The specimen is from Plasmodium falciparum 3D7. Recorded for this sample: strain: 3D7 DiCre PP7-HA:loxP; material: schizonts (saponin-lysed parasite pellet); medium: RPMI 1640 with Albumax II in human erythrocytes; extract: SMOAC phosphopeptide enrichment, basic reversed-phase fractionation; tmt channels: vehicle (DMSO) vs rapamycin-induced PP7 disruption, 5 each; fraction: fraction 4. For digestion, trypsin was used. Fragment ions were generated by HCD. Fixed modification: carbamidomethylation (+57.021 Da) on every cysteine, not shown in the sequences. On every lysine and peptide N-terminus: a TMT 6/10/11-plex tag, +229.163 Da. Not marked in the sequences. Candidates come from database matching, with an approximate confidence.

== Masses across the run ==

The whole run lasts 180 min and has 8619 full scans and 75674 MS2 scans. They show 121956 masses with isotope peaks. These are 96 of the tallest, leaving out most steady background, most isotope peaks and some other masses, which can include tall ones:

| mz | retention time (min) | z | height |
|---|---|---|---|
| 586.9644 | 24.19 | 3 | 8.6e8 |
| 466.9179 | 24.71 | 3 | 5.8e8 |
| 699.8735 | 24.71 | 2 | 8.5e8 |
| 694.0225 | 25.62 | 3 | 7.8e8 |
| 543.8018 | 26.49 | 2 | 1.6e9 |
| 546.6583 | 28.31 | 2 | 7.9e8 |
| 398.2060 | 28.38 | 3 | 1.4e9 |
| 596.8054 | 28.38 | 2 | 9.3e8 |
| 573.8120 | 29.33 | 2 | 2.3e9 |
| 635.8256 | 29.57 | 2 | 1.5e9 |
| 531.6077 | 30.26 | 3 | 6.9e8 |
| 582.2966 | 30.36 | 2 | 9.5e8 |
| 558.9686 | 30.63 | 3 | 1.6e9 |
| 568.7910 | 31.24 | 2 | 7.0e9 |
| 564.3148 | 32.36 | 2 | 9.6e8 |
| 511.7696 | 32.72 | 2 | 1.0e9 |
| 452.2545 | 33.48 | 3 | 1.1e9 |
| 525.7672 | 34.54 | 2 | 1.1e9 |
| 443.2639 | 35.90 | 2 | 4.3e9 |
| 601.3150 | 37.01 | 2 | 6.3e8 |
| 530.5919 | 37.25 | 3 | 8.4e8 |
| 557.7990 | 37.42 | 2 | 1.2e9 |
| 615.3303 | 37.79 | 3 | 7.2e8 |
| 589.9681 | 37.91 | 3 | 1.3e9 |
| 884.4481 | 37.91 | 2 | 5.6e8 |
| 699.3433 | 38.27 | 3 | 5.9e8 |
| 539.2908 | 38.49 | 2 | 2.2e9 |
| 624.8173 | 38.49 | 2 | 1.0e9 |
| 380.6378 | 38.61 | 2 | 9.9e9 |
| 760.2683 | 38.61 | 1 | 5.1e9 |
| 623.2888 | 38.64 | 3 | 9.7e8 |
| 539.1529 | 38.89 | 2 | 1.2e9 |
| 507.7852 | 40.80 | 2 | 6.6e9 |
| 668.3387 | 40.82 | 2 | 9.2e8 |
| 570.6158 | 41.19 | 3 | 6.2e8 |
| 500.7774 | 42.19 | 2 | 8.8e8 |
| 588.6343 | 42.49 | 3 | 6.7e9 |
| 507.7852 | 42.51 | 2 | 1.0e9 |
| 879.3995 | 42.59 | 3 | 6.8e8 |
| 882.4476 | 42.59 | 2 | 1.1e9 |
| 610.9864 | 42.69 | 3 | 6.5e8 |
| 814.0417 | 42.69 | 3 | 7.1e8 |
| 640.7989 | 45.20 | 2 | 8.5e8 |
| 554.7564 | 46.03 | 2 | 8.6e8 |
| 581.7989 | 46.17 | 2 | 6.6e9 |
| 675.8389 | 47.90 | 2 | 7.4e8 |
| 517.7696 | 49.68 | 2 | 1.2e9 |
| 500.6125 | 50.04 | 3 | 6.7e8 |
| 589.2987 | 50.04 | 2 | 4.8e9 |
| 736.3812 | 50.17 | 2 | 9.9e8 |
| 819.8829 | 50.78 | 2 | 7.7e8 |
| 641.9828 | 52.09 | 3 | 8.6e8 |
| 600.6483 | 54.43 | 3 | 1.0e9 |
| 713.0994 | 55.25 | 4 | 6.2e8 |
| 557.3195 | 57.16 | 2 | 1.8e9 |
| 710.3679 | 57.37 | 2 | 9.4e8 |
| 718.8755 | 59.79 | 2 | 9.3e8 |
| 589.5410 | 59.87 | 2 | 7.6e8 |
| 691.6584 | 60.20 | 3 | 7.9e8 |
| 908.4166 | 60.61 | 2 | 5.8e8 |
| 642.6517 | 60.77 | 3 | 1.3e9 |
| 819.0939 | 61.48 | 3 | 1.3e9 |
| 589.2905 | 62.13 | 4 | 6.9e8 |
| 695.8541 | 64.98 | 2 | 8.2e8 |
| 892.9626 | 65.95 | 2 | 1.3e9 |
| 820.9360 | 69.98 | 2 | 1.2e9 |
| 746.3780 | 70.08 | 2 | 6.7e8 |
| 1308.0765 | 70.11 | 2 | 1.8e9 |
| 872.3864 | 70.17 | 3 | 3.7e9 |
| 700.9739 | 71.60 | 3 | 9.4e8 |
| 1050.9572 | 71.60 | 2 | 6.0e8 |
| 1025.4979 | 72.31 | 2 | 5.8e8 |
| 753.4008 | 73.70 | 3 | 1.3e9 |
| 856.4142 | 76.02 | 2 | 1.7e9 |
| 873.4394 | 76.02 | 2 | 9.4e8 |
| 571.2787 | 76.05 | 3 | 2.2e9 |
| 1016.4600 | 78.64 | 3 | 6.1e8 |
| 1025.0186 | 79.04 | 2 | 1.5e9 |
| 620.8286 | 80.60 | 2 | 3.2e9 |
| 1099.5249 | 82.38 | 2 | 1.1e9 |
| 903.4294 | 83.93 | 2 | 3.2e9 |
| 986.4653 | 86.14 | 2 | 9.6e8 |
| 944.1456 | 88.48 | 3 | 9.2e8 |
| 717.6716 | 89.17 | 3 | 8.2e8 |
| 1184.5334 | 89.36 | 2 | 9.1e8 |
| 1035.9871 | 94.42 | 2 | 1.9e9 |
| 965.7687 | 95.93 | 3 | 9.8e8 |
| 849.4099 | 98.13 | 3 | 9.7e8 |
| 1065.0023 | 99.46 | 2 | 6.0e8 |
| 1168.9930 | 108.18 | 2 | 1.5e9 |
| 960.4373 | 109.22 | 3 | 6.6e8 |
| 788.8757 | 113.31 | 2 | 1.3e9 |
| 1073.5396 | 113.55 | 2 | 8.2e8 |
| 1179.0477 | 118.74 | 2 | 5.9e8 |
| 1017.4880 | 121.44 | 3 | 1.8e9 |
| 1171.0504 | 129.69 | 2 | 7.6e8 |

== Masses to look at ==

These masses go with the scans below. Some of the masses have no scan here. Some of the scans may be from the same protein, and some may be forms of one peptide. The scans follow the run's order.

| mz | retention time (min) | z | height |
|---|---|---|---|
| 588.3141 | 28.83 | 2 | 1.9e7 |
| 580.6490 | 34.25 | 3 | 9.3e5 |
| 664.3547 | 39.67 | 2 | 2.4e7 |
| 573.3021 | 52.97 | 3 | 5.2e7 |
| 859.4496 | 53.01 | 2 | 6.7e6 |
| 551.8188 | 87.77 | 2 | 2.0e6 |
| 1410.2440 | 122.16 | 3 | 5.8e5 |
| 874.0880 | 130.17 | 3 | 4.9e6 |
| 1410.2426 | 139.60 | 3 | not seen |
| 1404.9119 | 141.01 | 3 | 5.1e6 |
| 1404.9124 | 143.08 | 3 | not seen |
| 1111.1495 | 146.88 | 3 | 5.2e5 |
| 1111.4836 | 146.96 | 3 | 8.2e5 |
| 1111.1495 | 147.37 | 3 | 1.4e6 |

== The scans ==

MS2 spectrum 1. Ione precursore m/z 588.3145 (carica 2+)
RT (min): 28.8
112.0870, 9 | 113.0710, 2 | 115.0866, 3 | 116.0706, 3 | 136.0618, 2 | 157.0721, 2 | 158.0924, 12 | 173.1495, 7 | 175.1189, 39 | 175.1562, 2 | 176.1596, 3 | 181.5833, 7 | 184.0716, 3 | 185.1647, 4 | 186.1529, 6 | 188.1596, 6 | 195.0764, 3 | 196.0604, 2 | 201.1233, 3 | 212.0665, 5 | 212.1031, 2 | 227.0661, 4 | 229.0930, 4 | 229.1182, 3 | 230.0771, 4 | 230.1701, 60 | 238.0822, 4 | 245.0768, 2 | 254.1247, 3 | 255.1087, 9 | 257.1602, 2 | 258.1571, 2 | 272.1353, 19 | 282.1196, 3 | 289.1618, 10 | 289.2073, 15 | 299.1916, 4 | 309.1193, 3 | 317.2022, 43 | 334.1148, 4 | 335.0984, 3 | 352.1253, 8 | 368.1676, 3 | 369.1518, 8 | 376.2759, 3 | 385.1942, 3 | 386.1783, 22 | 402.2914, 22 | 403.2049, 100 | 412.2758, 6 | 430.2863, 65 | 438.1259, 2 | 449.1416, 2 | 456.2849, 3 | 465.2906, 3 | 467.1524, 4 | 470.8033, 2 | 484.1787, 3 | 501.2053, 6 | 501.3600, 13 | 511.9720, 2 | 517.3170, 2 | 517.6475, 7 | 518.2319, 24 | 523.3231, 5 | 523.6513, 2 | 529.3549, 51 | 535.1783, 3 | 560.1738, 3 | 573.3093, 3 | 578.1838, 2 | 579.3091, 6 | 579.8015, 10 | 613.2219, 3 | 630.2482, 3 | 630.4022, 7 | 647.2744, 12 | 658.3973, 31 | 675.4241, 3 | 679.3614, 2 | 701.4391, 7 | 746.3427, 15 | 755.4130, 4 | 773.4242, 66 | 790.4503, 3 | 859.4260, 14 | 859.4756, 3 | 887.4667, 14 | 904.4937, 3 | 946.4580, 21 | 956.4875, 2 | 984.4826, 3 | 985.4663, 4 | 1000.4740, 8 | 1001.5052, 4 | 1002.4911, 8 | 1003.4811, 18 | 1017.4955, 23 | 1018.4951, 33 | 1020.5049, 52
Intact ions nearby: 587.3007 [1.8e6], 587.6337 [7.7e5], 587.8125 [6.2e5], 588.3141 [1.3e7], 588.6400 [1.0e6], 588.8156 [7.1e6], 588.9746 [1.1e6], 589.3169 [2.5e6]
Marked peaks: 175.1189 [y1 +R], 289.1618 [y2 +N], 403.2049 [y3 +N], 518.2319 [y4 +D], 647.2744 [y5 +E], 746.3427 [y6 +V], 859.4260 [y7 +L], 317.2022 [b1 +S], 430.2863 [b2 +L], 529.3549 [b3 +V], 658.3973 [b4 +E], 773.4242 [b5 +D], 887.4667 [b6 +N], 1001.5052 [b7 +N], 158.0924 [y1-17], 272.1353 [y2-17], 385.1942 [y3-18], 386.1783 [y3-17], 501.2053 [y4-17], 630.2482 [y5-17], 412.2758 [b2-18], 755.4130 [b5-18], 984.4826 [b7-17], 289.2073 [a1], 402.2914 [a2], 501.3600 [a3], 630.4022 [a4], 859.4756 [a6], 579.3091 [prec-18^2], 579.8015 [prec-17^2], 201.1233 [int VE-28], 227.0661 [int ED-18], 229.0930 [int NN], 229.1182 [int VE], 230.0771 [int DN], 245.0768 [int ED], 112.0870 [imm(R-17)], 230.1701 [cleaved tag]
Sequence: SLVEDNNR [99%]

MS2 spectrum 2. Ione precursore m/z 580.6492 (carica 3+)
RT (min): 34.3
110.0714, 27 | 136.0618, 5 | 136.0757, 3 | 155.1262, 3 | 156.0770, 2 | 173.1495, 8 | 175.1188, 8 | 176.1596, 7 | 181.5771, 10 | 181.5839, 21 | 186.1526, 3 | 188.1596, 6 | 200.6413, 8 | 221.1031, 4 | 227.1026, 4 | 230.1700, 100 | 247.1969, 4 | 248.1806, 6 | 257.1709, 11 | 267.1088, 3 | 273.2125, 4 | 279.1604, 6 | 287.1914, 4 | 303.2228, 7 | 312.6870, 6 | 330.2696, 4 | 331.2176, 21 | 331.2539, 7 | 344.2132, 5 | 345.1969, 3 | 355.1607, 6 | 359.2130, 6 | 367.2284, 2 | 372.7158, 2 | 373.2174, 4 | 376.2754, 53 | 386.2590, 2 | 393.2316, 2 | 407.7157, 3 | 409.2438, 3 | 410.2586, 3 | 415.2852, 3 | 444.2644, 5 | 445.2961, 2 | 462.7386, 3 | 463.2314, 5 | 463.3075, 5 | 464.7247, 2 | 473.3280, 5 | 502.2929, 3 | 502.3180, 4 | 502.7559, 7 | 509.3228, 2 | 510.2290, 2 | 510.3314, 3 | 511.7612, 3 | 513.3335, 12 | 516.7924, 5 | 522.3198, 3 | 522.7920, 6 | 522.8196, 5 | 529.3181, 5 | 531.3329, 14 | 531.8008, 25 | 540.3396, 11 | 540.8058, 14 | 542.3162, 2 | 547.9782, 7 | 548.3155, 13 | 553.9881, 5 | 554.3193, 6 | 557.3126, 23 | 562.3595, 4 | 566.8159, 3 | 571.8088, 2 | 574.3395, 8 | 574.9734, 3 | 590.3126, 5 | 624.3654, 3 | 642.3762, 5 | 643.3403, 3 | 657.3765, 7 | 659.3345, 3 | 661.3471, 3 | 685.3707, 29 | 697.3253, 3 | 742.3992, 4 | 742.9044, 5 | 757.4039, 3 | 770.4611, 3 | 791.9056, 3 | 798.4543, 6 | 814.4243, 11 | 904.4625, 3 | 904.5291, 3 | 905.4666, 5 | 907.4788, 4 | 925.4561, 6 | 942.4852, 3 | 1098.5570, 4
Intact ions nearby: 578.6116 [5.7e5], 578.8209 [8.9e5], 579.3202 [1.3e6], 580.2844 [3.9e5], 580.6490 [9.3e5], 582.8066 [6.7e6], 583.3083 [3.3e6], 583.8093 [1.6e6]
Marked peaks: 376.2754 [y1 +K], 513.3335 [y2 +H], 257.1709 [y2^2], 642.3762 [y3 +E], 757.4039 [y4 +D], 814.4243 [y5 +G], 407.7157 [y5^2], 942.4852 [y6 +Q], 331.2176 [b1 +T], 557.3126 [b3 +PE], 685.3707 [b4 +Q], 798.4543 [b5 +I], 1098.5570 [b8 +QGD], 624.3654 [y3-18], 312.6870 [y3-18^2], 925.4561 [y6-17], 462.7386 [y6-18^2], 463.2314 [y6-17^2], 410.2586 [b2-18], 303.2228 [a1], 529.3181 [a3], 657.3765 [a4], 770.4611 [a5], 574.9734 [prec-17^3], 355.1607 [int PEQ], 110.0714 [imm(H)], 230.1700 [cleaved tag]
Sequence: TPEQIQGDEHK [99%]

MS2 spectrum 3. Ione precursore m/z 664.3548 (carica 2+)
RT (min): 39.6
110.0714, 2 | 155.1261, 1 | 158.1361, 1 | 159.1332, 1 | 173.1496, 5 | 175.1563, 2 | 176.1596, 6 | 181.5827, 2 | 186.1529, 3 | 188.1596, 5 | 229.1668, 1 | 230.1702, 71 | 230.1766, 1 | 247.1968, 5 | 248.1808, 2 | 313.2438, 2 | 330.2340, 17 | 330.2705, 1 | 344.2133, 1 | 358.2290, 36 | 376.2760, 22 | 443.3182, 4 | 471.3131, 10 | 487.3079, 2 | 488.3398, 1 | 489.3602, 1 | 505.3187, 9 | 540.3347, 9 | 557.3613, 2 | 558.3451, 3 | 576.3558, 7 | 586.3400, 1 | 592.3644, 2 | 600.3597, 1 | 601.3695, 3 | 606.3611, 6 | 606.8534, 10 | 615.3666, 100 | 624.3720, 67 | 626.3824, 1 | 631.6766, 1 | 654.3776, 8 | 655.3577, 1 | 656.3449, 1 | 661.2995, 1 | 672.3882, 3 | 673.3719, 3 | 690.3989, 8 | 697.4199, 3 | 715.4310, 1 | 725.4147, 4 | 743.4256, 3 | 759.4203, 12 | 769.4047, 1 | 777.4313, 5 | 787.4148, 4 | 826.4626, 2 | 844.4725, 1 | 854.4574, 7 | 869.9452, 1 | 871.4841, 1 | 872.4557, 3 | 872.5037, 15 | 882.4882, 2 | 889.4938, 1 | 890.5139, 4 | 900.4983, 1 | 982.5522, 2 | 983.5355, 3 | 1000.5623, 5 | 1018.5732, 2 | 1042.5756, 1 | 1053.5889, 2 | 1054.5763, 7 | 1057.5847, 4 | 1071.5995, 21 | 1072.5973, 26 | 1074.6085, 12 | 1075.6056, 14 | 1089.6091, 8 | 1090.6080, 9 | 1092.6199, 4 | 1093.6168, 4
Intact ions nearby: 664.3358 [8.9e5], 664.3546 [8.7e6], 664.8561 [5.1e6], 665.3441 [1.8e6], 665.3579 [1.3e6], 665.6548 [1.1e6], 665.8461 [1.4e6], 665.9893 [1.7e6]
Marked peaks: 376.2760 [y1 +K], 505.3187 [y2 +E], 576.3558 [y3 +A], 690.3989 [y4 +N], 358.2290 [b1 +Q], 471.3131 [b2 +L], 487.3079 [y2-18], 558.3451 [y3-18], 672.3882 [y4-18], 673.3719 [y4-17], 759.4203 [y5-98], 872.5037 [y6-98], 540.3347 [b3-98], 654.3776 [b4-98], 725.4147 [b5-98], 854.4574 [b6-98], 330.2340 [a1], 443.3182 [a2], 615.3666 [prec-98^2], 230.1702 [cleaved tag]
Sequence: QLS(+79.97)NAEK [99%]

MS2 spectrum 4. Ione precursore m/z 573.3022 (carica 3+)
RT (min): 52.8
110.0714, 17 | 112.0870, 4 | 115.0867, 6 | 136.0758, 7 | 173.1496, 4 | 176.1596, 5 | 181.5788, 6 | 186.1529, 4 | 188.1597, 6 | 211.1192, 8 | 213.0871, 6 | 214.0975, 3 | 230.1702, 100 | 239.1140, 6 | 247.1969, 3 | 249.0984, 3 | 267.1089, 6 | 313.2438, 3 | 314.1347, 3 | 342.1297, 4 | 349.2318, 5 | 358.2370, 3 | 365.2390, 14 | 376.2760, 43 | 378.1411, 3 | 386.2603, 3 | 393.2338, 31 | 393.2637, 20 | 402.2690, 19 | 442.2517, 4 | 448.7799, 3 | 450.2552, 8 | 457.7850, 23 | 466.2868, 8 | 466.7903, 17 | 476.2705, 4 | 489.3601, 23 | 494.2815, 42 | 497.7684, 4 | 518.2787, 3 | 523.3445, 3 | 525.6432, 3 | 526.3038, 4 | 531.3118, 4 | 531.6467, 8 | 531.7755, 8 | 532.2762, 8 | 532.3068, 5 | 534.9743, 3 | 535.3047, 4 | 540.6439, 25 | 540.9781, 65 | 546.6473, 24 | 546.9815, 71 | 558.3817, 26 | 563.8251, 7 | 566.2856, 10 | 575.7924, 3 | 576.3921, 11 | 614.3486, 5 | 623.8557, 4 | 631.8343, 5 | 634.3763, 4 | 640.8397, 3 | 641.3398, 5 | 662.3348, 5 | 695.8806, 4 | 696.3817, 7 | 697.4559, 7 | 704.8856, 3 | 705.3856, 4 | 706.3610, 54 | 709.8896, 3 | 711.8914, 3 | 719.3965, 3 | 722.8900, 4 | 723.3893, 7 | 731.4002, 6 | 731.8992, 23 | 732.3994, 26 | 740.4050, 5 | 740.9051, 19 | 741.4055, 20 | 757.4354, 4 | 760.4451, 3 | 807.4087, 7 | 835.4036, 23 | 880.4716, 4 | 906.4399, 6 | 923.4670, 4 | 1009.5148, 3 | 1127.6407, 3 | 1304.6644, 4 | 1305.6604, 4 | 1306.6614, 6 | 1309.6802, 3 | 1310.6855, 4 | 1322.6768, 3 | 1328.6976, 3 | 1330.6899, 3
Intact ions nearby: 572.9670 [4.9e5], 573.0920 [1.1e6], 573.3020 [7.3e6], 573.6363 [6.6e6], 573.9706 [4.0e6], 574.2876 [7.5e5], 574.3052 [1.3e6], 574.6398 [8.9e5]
Marked peaks: 376.2760 [y1 +K], 489.3601 [y2 +L], 442.2517 [y5^2 +ARS(+79.97)], 393.2338 [b1 +Y], 494.2815 [b2 +T], 706.3610 [b4 +PD], 835.4036 [b5 +E], 906.4399 [b6 +A], 531.7755 [b7^2 +R], 558.3817 [y3-98], 393.2637 [y5-98^2], 457.7850 [y6-98^2], 497.7684 [y6-18^2], 563.8251 [y8-98^2], 614.3486 [y9-98^2], 476.2705 [b2-18], 566.2856 [b8-98^2], 365.2390 [a1], 466.2868 [a2], 807.4087 [a5], 540.6439 [prec-98^3], 314.1347 [int TPD], 342.1297 [int PDE], 112.0870 [imm(R-17)], 136.0758 [imm(Y)], 230.1702 [cleaved tag], 532.2762 [b7^2 isotope]
Sequence: YTPDEARS(+79.97)LK [99%]

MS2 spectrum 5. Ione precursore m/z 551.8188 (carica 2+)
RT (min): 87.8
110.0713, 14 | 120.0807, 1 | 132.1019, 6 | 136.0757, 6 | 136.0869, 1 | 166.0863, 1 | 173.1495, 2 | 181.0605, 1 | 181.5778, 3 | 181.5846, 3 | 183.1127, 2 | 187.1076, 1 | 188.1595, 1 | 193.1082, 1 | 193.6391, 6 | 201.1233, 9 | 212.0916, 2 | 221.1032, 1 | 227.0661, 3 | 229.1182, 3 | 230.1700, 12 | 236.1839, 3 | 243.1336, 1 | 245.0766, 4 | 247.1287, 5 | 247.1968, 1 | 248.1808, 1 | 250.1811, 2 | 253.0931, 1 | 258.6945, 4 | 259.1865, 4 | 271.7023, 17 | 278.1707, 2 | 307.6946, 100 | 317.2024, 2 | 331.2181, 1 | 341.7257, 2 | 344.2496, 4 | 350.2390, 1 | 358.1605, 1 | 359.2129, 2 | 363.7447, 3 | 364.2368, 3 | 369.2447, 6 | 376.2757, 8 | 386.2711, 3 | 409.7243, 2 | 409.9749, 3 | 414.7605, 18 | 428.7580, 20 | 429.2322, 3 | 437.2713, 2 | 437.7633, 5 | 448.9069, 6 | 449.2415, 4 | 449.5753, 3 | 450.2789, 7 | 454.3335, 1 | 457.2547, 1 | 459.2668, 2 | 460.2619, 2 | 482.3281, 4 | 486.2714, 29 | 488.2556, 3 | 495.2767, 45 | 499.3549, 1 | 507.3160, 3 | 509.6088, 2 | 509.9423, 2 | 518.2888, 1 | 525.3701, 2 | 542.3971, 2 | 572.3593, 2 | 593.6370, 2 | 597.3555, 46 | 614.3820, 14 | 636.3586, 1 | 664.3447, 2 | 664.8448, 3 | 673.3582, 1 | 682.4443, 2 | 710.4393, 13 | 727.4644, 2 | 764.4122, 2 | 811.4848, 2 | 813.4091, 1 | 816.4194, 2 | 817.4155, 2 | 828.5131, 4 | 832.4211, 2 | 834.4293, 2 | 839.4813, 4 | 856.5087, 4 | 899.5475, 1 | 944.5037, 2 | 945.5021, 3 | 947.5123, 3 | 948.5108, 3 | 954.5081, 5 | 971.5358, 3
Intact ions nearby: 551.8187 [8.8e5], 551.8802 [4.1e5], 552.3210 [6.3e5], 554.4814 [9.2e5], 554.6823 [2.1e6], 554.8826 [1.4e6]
Marked peaks: 132.1019 [y1 +I], 247.1287 [y2 +D], 386.2711 [b1 +R], 499.3549 [b2 +L], 614.3820 [b3 +D], 727.4644 [b4 +I], 364.2368 [b4^2], 856.5087 [b5 +E], 428.7580 [b5^2], 971.5358 [b6 +D], 486.2714 [b6^2], 229.1182 [y2-18], 358.1605 [y3-18], 482.3281 [b2-17], 597.3555 [b3-17], 710.4393 [b4-17], 839.4813 [b5-17], 954.5081 [b6-17], 828.5131 [a5], 230.1700 [cleaved tag]
Sequence: RLDIEDI [99%]

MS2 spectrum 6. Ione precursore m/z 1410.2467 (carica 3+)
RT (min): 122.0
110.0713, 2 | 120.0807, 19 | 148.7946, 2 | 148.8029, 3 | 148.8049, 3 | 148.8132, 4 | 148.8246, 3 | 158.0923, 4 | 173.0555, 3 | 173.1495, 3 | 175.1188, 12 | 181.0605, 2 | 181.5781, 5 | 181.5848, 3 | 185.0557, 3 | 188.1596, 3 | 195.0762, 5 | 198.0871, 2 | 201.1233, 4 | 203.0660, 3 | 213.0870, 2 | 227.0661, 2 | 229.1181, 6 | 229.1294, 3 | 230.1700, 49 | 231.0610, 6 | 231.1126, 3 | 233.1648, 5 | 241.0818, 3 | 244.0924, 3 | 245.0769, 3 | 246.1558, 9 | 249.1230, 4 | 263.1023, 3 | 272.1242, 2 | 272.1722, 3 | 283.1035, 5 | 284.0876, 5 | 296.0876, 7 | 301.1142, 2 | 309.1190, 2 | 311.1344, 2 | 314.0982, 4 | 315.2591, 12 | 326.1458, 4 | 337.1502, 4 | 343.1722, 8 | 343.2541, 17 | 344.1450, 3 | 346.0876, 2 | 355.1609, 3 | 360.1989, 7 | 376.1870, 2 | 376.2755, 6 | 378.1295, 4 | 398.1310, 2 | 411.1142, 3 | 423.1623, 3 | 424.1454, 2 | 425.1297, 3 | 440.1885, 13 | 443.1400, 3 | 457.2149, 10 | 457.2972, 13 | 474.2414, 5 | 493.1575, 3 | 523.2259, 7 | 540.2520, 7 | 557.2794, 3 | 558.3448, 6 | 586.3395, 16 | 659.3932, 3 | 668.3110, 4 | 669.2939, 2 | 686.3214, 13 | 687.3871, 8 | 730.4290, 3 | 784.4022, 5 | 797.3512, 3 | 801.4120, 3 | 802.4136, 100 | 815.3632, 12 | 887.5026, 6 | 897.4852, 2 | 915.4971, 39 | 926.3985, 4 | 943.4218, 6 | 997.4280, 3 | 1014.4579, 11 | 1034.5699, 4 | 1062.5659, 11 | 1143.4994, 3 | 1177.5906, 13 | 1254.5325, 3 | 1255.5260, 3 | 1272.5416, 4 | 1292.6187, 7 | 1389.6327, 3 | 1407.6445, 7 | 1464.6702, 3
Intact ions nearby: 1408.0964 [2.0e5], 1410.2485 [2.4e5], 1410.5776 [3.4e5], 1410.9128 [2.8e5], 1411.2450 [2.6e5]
Marked peaks: 175.1188 [y1 +R], 246.1558 [y2 +A], 360.1989 [y3 +N], 474.2414 [y4 +N], 440.1885 [y7^2 +EEM(+15.99)], 343.2541 [b1 +I], 457.2972 [b2 +N], 586.3395 [b3 +E], 687.3871 [b4 +T], 802.4136 [b5 +D], 915.4971 [b6 +I], 1062.5659 [b7 +F], 1177.5906 [b8 +D], 1292.6187 [b9 +D], 1407.6445 [b10 +D], 1464.6702 [b11 +G], 158.0923 [y1-17], 229.1294 [y2-17], 343.1722 [y3-17], 457.2149 [y4-17], 557.2794 [y5-64], 686.3214 [y6-64], 815.3632 [y7-64], 943.4218 [y8-64], 1014.4579 [y9-64], 1143.4994 [y10-64], 1272.5416 [y11-64], 784.4022 [b5-18], 897.4852 [b6-18], 1389.6327 [b10-18], 315.2591 [a1], 558.3448 [a3], 659.3932 [a4], 887.5026 [a6], 1034.5699 [a7], 173.0555 [int DG], 201.1233 [int DI-28], 203.0660 [int DD-28], 227.0661 [int DE-18], 229.1181 [int DI], 231.0610 [int DD], 244.0924 [int NE], 245.0769 [int DE], 263.1023 [int FD], 301.1142 [int DGQ], 344.1450 [int LDD], 346.0876 [int DDD], 376.1870 [int DIF], 378.1295 [int FDD], 493.1575 [int FDDD], 120.0807 [imm(F)], 230.1700 [cleaved tag]
Sequence: INETDIFDDDGQNGVEFLDDES(+79.97)DEEAQEEM(+15.99)NNAR [90%]

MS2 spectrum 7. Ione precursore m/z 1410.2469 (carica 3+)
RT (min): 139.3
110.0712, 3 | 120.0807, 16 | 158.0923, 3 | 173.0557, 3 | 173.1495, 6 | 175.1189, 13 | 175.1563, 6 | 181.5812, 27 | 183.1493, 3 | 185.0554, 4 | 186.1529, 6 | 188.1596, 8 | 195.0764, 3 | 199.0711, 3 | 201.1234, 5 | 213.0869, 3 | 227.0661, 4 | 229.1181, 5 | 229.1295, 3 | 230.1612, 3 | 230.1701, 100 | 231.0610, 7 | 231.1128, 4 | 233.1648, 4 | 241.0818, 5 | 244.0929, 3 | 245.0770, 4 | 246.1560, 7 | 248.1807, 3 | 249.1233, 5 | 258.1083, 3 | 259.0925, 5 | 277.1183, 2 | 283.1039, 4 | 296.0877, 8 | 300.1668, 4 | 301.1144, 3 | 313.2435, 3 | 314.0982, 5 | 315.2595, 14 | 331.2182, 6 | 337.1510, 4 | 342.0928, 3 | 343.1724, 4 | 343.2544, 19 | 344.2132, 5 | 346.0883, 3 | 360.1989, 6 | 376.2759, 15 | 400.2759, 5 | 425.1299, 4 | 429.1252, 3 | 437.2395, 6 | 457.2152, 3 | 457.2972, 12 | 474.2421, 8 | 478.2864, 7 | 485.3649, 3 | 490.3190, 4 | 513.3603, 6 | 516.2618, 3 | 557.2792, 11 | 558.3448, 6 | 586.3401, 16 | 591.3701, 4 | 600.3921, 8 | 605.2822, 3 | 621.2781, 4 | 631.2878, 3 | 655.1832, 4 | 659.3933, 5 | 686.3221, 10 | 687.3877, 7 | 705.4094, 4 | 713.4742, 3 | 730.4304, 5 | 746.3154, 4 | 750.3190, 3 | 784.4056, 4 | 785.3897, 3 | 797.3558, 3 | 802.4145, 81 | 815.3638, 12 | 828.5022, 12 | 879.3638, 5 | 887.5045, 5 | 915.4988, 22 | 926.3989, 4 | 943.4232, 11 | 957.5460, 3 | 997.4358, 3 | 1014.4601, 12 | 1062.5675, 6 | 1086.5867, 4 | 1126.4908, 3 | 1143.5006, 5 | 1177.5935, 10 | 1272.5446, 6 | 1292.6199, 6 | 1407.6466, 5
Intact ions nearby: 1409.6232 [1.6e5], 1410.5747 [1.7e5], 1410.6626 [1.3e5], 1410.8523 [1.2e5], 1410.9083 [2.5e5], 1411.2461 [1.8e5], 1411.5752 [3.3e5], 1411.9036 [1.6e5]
Same precursor as scan 6, but 17 min later. Shared peaks include scan 6's b7, b8, b9, b10, y1, y2, y3 and y4.
Marked peaks: 175.1189 [y1 +R], 246.1560 [y2 +A], 360.1989 [y3 +N], 474.2421 [y4 +N], 621.2781 [y5 +M(+15.99)], 750.3190 [y6 +E], 879.3638 [y7 +E], 343.2544 [b1 +I], 457.2972 [b2 +N], 586.3401 [b3 +E], 687.3877 [b4 +T], 802.4145 [b5 +D], 915.4988 [b6 +I], 1062.5675 [b7 +F], 1177.5935 [b8 +D], 1292.6199 [b9 +D], 1407.6466 [b10 +D], 158.0923 [y1-17], 229.1295 [y2-17], 343.1724 [y3-17], 457.2152 [y4-17], 557.2792 [y5-64], 686.3221 [y6-64], 815.3638 [y7-64], 943.4232 [y8-64], 1014.4601 [y9-64], 1143.5006 [y10-64], 1272.5446 [y11-64], 784.4056 [b5-18], 785.3897 [b5-17], 315.2595 [a1], 558.3448 [a3], 659.3933 [a4], 887.5045 [a6], 301.1144 [int DGQ], 346.0883 [int DDD], 120.0807 [imm(F)], 230.1701 [cleaved tag]
Sequence: INETDIFDDDGQNGVEFLDDES(+79.97)DEEAQEEM(+15.99)NNAR [99%]

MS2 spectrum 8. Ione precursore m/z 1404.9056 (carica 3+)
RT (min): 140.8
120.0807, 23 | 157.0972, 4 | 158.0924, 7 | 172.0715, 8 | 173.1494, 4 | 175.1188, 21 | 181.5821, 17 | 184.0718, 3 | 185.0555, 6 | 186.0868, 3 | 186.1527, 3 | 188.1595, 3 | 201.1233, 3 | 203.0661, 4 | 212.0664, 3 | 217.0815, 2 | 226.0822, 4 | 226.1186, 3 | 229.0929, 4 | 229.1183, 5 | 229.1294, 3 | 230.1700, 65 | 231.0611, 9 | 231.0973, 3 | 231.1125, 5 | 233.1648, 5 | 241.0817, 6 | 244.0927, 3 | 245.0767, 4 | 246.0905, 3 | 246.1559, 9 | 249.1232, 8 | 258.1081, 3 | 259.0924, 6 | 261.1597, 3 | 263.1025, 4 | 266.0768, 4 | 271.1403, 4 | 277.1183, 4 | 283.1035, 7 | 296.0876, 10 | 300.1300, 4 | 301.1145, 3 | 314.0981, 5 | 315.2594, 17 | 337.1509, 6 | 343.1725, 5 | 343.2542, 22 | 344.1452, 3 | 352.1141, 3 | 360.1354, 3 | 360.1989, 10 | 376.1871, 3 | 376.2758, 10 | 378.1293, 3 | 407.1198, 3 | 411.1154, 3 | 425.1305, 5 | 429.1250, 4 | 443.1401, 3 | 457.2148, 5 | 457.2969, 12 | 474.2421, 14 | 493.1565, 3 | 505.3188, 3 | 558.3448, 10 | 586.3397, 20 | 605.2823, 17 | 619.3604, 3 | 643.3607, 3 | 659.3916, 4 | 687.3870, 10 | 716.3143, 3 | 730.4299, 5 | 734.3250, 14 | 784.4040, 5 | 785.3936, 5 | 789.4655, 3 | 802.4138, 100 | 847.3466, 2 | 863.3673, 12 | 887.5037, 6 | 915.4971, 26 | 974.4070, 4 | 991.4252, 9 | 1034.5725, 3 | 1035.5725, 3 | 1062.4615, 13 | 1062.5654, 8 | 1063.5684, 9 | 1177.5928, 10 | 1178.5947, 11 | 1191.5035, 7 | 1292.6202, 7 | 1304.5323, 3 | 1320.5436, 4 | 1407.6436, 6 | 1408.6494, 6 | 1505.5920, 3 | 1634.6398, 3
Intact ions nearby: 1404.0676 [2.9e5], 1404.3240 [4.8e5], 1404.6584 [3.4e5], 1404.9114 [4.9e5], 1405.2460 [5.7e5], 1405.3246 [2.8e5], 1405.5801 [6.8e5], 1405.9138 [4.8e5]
Relative to scan 6, this peptide measures about 16.02 Da lighter. Shared peaks include that scan's b7, b8, b9, b10, y1, y2, y3 and y4.
Marked peaks: 175.1188 [y1 +R], 246.1559 [y2 +A], 360.1989 [y3 +N], 474.2421 [y4 +N], 605.2823 [y5 +M], 734.3250 [y6 +E], 863.3673 [y7 +E], 991.4252 [y8 +Q], 1062.4615 [y9 +A], 1191.5035 [y10 +E], 1320.5436 [y11 +E], 343.2542 [b1 +I], 457.2969 [b2 +N], 586.3397 [b3 +E], 687.3870 [b4 +T], 802.4138 [b5 +D], 915.4971 [b6 +I], 1062.5654 [b7 +F], 1177.5928 [b8 +D], 1292.6202 [b9 +D], 1407.6436 [b10 +D], 158.0924 [y1-17], 229.1294 [y2-17], 343.1725 [y3-17], 457.2148 [y4-17], 716.3143 [y6-18], 974.4070 [y8-17], 784.4040 [b5-18], 785.3936 [b5-17], 315.2594 [a1], 558.3448 [a3], 659.3916 [a4], 887.5037 [a6], 1034.5725 [a7], 157.0972 [int GV], 172.0715 [int NG], 186.0868 [int GQ], 201.1233 [int DI-28], 203.0661 [int DD-28], 217.0815 [int TD], 226.0822 [int NE-18], 229.0929 [int NN], 229.1183 [int DI], 231.0611 [int DD], 231.0973 [int ET], 233.1648 [int IF-28], 241.0817 [int EE-18], 244.0927 [int NE], 245.0767 [int DE], 246.0905 [int MN], 249.1232 [int EF-28], 258.1081 [int QE], 259.0924 [int EE], 261.1597 [int IF], 263.1025 [int FD], 271.1403 [int NGV], 277.1183 [int EF], 300.1300 [int GQN], 301.1145 [int DGQ], 344.1452 [int LDD], 360.1354 [int MNN], 376.1871 [int DIF], 378.1293 [int FDD], 493.1565 [int FDDD], 120.0807 [imm(F)], 230.1700 [cleaved tag], 1035.5725 [a7 isotope], 1063.5684 [b7 isotope], 1178.5947 [b8 isotope], 1408.6494 [b10 isotope]
Sequence: INETDIFDDDGQNGVEFLDDES(+79.97)DEEAQEEMNNAR [99%]

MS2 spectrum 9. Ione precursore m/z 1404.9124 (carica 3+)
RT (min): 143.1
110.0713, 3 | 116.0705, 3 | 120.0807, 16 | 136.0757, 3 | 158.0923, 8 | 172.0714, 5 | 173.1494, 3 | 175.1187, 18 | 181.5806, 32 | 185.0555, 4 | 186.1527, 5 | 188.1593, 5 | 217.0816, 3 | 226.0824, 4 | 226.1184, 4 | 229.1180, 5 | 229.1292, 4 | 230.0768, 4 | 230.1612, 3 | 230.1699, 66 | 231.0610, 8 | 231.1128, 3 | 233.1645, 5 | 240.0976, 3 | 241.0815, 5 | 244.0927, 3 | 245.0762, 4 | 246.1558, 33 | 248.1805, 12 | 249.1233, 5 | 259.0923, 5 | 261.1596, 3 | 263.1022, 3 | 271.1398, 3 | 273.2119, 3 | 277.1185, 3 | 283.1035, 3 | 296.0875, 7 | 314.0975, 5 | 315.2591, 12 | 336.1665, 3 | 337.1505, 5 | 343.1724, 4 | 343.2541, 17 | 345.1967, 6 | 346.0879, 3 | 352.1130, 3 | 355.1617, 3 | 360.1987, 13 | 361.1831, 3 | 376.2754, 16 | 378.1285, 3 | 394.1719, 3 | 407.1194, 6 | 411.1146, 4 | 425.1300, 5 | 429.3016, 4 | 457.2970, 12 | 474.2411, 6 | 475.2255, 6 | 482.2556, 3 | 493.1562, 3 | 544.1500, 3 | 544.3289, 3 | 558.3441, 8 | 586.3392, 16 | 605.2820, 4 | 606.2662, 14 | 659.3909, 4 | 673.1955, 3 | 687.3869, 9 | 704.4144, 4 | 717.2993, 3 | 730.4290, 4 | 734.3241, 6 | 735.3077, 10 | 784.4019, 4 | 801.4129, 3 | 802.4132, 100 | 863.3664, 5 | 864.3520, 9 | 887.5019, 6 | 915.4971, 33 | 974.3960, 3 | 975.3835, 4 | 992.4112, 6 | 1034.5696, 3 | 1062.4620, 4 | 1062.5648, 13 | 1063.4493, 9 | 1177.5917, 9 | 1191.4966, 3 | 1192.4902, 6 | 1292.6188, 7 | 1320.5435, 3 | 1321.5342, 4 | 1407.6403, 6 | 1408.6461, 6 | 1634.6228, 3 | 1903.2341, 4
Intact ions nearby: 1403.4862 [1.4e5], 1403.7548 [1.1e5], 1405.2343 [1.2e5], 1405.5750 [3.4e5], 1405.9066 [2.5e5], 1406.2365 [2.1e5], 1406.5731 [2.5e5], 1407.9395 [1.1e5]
Same precursor as scan 8, but 2 min later. The peaks in common include that scan's y3, y4, y5, y6, y7, y9, y10 and y11.
Marked peaks: 175.1187 [y1 +R], 246.1558 [y2 +A], 360.1987 [y3 +N], 474.2411 [y4 +N], 605.2820 [y5 +M], 734.3241 [y6 +E], 863.3664 [y7 +E], 1062.4620 [y9 +AQ], 1191.4966 [y10 +E], 1320.5435 [y11 +E], 343.2541 [b1 +I], 457.2970 [b2 +N], 586.3392 [b3 +E], 687.3869 [b4 +T], 802.4132 [b5 +D], 915.4971 [b6 +I], 1062.5648 [b7 +F], 1177.5917 [b8 +D], 1292.6188 [b9 +D], 1407.6403 [b10 +D], 158.0923 [y1-17], 229.1292 [y2-17], 343.1724 [y3-17], 717.2993 [y6-17], 974.3960 [y8-17], 784.4019 [b5-18], 315.2591 [a1], 429.3016 [a2], 558.3441 [a3], 659.3909 [a4], 887.5019 [a6], 1034.5696 [a7], 172.0714 [int NG], 217.0816 [int TD], 226.0824 [int NE-18], 229.1180 [int DI], 231.0610 [int DD], 233.1645 [int IF-28], 241.0815 [int EE-18], 244.0927 [int NE], 245.0762 [int DE], 249.1233 [int EF-28], 259.0923 [int EE], 261.1596 [int IF], 263.1022 [int FD], 271.1398 [int NGV], 277.1185 [int EF], 346.0879 [int DDD], 378.1285 [int FDD], 493.1562 [int FDDD], 120.0807 [imm(F)], 230.1699 [cleaved tag], 1408.6461 [b10 isotope]
Sequence: INETDIFDDDGQNGVEFLDDES(+79.97)DEEAQEEMNNAR [99%]

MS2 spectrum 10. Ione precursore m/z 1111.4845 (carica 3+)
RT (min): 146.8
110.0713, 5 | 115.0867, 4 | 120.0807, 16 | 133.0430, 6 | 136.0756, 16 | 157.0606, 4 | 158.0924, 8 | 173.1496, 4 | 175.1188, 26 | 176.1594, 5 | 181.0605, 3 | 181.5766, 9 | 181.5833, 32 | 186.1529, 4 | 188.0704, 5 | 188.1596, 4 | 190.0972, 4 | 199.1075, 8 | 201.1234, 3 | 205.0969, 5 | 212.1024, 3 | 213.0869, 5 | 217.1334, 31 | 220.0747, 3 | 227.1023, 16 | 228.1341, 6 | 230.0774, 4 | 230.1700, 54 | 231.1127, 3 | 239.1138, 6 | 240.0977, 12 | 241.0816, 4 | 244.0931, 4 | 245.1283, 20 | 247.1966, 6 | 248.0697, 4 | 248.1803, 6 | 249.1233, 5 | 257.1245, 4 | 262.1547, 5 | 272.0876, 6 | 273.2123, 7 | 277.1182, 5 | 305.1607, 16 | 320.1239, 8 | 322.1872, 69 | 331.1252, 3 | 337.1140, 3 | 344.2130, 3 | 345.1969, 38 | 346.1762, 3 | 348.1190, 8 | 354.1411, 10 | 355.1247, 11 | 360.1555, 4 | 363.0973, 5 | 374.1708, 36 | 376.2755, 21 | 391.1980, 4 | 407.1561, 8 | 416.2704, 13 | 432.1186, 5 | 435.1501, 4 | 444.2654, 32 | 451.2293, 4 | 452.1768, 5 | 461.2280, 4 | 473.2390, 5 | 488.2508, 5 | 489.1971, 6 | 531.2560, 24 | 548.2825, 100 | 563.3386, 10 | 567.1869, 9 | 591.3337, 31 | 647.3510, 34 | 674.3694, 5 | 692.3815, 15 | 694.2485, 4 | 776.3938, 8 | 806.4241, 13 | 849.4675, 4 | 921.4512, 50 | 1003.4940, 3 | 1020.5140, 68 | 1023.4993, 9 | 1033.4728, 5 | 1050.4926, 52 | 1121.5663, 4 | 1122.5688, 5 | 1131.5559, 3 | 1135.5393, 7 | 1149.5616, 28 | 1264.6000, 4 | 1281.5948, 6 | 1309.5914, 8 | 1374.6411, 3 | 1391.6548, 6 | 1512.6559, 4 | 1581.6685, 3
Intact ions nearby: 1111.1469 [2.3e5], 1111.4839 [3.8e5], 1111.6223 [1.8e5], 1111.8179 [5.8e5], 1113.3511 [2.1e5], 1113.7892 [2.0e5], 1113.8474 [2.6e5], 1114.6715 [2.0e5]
Marked peaks: 175.1188 [y1 +R], 322.1872 [y2 +F], 451.2293 [y3 +E], 548.2825 [y4 +P], 647.3510 [y5 +V], 776.3938 [y6 +E], 1020.5140 [y8 +PF], 1135.5393 [y9 +D], 1391.6548 [y11 +QQ], 345.1969 [b1 +D], 444.2654 [b2 +V], 591.3337 [b3 +F], 692.3815 [b4 +T], 806.4241 [b5 +N], 921.4512 [b6 +D], 1050.4926 [b7 +E], 1149.5616 [b8 +V], 1309.5914 [b9 +C], 158.0924 [y1-17], 305.1607 [y2-17], 531.2560 [y4-17], 1003.4940 [y8-17], 1374.6411 [y11-17], 674.3694 [b4-18], 1033.4728 [b7-17], 1131.5559 [b8-18], 416.2704 [a2], 563.3386 [a3], 1121.5663 [a8], 1281.5948 [a9], 199.1075 [int PE-28], 213.0869 [int DP], 217.1334 [int PF-28], 220.0747 [int CS-28], 227.1023 [int PE], 228.1341 [int VQ], 230.0774 [int ND], 231.1127 [int FT-18], 244.0931 [int QD], 245.1283 [int PF], 248.0697 [int CS], 249.1233 [int FT], 257.1245 [int QQ], 277.1182 [int FE], 331.1252 [int TND], 360.1555 [int DPF], 363.0973 [int CSD], 374.1708 [int PFE], 391.1980 [int YVQ], 473.2390 [int PFEV], 489.1971 [int DPFE], 120.0807 [imm(F)], 133.0430 [imm(C(cam))], 136.0756 [imm(Y)], 230.1700 [cleaved tag], 1122.5688 [a8 isotope]
Sequence: DVFTNDEVCSDS(+79.97)YVQQDPFEVPEFR as its M+1 isotope [40%] or DVFTNDEVCS(+79.97)DSYVQQDPFEVPEFR as its M+1 isotope [30%] or DVFTNDEVCSDSY(+79.97)VQQDPFEVPEFR as its M+1 isotope [25%]
The fragments leave the site open.

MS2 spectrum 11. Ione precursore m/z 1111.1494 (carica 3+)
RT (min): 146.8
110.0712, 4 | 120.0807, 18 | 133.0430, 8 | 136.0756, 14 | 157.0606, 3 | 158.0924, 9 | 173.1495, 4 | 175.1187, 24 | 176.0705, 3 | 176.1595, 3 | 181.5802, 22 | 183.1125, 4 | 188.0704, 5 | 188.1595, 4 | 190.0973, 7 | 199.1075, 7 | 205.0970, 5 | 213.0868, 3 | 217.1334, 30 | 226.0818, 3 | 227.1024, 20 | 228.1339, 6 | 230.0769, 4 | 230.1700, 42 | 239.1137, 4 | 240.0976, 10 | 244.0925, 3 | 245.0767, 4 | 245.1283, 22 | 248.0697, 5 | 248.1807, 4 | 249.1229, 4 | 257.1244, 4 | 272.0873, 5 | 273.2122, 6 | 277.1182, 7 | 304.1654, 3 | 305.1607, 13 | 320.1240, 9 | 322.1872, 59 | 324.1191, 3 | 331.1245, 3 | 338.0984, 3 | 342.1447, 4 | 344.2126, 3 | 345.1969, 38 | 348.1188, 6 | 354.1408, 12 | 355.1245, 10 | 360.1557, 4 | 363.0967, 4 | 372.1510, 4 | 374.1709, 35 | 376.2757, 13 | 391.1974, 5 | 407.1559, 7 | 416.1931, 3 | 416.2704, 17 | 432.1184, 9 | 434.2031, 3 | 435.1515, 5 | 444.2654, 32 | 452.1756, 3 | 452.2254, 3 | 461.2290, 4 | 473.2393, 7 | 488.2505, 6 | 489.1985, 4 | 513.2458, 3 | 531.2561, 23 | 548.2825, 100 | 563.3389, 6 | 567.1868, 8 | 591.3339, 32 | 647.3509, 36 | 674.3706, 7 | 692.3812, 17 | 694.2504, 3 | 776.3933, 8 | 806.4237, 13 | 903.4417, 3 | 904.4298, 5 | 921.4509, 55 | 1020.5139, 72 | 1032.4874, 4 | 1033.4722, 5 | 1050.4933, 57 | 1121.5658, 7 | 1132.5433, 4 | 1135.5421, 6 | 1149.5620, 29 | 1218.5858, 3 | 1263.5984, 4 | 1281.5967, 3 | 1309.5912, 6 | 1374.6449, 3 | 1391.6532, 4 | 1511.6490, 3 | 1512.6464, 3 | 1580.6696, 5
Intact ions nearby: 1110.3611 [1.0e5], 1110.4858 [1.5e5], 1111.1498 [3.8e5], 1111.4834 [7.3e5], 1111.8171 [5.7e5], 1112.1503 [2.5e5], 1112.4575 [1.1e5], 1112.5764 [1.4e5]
Marked peaks: 175.1187 [y1 +R], 322.1872 [y2 +F], 548.2825 [y4 +PE], 647.3509 [y5 +V], 776.3933 [y6 +E], 1020.5139 [y8 +PF], 1135.5421 [y9 +D], 1263.5984 [y10 +Q], 1391.6532 [y11 +Q], 345.1969 [b1 +D], 444.2654 [b2 +V], 591.3339 [b3 +F], 692.3812 [b4 +T], 806.4237 [b5 +N], 921.4509 [b6 +D], 1050.4933 [b7 +E], 1149.5620 [b8 +V], 1309.5912 [b9 +C], 1511.6490 [b11 +SD], 158.0924 [y1-17], 305.1607 [y2-17], 434.2031 [y3-17], 531.2561 [y4-17], 674.3706 [b4-18], 903.4417 [b6-18], 904.4298 [b6-17], 1032.4874 [b7-18], 1033.4722 [b7-17], 1132.5433 [b8-17], 1580.6696 [b12-98], 416.2704 [a2], 563.3389 [a3], 1121.5658 [a8], 1281.5967 [a9], 199.1075 [int PE-28], 213.0868 [int DP], 217.1334 [int PF-28], 227.1024 [int PE], 228.1339 [int VQ], 230.0769 [int ND], 244.0925 [int QD], 245.0767 [int DE], 245.1283 [int PF], 248.0697 [int CS], 249.1229 [int FT], 257.1244 [int QQ], 277.1182 [int FE], 331.1245 [int TND], 360.1557 [int DPF], 363.0967 [int CSD], 372.1510 [int QQD], 374.1709 [int PFE], 391.1974 [int YVQ], 473.2393 [int PFEV], 489.1985 [int DPFE], 120.0807 [imm(F)], 133.0430 [imm(C(cam))], 136.0756 [imm(Y)], 230.1700 [cleaved tag], 1512.6464 [b11 isotope]
Sequence: DVFTNDEVCSDS(+79.97)YVQQDPFEVPEFR [65%] or DVFTNDEVCSDSY(+79.97)VQQDPFEVPEFR [25%] or DVFTNDEVCS(+79.97)DSYVQQDPFEVPEFR [5%]
The fragments leave the site open.

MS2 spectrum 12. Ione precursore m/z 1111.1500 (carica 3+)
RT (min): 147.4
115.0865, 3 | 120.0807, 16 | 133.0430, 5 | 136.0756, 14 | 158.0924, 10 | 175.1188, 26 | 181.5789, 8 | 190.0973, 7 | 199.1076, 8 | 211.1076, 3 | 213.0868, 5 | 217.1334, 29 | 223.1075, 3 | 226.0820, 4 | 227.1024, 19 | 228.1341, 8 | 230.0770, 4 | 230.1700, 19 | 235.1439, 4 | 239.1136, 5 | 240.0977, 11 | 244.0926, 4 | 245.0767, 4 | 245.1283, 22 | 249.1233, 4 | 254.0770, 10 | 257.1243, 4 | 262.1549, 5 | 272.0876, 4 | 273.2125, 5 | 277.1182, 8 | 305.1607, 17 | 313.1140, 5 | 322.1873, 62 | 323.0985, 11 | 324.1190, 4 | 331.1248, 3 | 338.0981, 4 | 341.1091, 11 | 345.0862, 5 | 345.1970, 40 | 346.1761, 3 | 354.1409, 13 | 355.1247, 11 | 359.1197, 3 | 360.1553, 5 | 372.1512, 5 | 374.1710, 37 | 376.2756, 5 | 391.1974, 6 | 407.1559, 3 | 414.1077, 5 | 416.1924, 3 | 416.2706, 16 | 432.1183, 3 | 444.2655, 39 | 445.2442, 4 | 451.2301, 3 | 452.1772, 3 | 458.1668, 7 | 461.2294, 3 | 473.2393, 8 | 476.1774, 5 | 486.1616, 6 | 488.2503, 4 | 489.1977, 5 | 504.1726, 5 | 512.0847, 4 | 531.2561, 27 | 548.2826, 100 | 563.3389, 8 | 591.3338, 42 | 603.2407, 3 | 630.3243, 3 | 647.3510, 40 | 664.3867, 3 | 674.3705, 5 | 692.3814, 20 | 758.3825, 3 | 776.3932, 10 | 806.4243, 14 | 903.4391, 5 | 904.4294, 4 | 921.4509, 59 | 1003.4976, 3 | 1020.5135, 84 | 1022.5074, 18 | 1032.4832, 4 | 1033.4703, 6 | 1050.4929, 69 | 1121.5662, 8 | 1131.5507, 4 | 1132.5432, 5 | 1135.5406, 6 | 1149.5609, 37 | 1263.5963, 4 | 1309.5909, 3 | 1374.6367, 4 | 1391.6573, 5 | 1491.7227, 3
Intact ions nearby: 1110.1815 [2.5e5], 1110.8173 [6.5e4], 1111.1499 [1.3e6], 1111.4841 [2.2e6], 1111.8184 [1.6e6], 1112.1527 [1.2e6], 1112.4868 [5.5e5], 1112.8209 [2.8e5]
Marked peaks: 175.1188 [y1 +R], 322.1873 [y2 +F], 451.2301 [y3 +E], 548.2826 [y4 +P], 647.3510 [y5 +V], 776.3932 [y6 +E], 1020.5135 [y8 +PF], 1135.5406 [y9 +D], 1263.5963 [y10 +Q], 1391.6573 [y11 +Q], 345.1970 [b1 +D], 444.2655 [b2 +V], 591.3338 [b3 +F], 692.3814 [b4 +T], 806.4243 [b5 +N], 921.4509 [b6 +D], 1050.4929 [b7 +E], 1149.5609 [b8 +V], 1309.5909 [b9 +C], 158.0924 [y1-17], 305.1607 [y2-17], 531.2561 [y4-17], 630.3243 [y5-17], 758.3825 [y6-18], 1374.6367 [y11-17], 674.3705 [b4-18], 903.4391 [b6-18], 904.4294 [b6-17], 1032.4832 [b7-18], 1033.4703 [b7-17], 1131.5507 [b8-18], 1132.5432 [b8-17], 416.2706 [a2], 563.3389 [a3], 664.3867 [a4], 1121.5662 [a8], 199.1076 [int PE-28], 213.0868 [int DP], 217.1334 [int PF-28], 227.1024 [int PE], 228.1341 [int VQ], 230.0770 [int ND], 244.0926 [int QD], 245.0767 [int DE], 245.1283 [int PF], 249.1233 [int FT], 257.1243 [int QQ], 277.1182 [int FE], 313.1140 [int TND-18], 331.1248 [int TND], 341.1091 [int NDE-18], 359.1197 [int NDE], 360.1553 [int DPF], 372.1512 [int QQD], 374.1710 [int PFE], 391.1974 [int YVQ], 473.2393 [int PFEV], 476.1774 [int EVCS], 489.1977 [int DPFE], 504.1726 [int DEVC], 120.0807 [imm(F)], 133.0430 [imm(C(cam))], 136.0756 [imm(Y)], 230.1700 [cleaved tag]
Sequence: DVFTNDEVCSDS(+79.97)YVQQDPFEVPEFR [45%] or DVFTNDEVCS(+79.97)DSYVQQDPFEVPEFR [40%] or DVFTNDEVCSDSY(+79.97)VQQDPFEVPEFR [15%]
The fragments leave the site open.

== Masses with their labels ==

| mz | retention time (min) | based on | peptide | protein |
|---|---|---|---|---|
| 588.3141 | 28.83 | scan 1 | SLVEDNNR | HOP |
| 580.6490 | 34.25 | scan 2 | TPEQIQGDEHK | HOP |
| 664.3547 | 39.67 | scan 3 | QLS(+79.97)NAEK | HOP |
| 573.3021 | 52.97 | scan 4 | YTPDEARS(+79.97)LK | Eukaryotic translation initiation factor 4C (Q8IHT2) |
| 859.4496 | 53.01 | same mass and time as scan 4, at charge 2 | YTPDEARS(+79.97)LK | Eukaryotic translation initiation factor 4C (Q8IHT2) |
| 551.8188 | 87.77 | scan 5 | RLDIEDI | Eukaryotic translation initiation factor 4C (Q8IHT2) |
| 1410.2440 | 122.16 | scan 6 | INETDIFDDDGQNGVEFLDDES(+79.97)DEEAQEEM(+15.99)NNAR | Eukaryotic translation initiation factor 4C (Q8IHT2) |
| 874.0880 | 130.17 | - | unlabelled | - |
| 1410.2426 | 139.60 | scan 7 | INETDIFDDDGQNGVEFLDDES(+79.97)DEEAQEEM(+15.99)NNAR | Eukaryotic translation initiation factor 4C (Q8IHT2) |
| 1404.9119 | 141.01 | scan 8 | INETDIFDDDGQNGVEFLDDES(+79.97)DEEAQEEMNNAR | Eukaryotic translation initiation factor 4C (Q8IHT2) |
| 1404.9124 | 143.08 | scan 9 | INETDIFDDDGQNGVEFLDDES(+79.97)DEEAQEEMNNAR | Eukaryotic translation initiation factor 4C (Q8IHT2) |
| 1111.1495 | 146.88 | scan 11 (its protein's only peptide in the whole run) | DVFTNDEVCSDS(+79.97)YVQQDPFEVPEFR (site uncertain) | TCTP (rests on one peptide) |
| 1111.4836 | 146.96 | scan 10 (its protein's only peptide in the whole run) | DVFTNDEVCSDS(+79.97)YVQQDPFEVPEFR as its M+1 isotope (site uncertain) | TCTP (rests on one peptide) |
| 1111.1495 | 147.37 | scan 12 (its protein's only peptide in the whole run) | DVFTNDEVCSDS(+79.97)YVQQDPFEVPEFR (site uncertain) | TCTP (rests on one peptide) |

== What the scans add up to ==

- Scans 1, 2 and 3: 3 peptides of Hsp70-Hsp90 organising protein (HOP, Q8ILC1). These scans cover residues 90-96, 237-247 and 344-351 of its 564 residues.
- Scans 4, 5, 6, 7, 8 and 9: 3 peptides of Eukaryotic translation initiation factor 4C (PF3D7_1143400, Q8IHT2). These scans cover residues 95-104 and 115-155 of its 155 residues.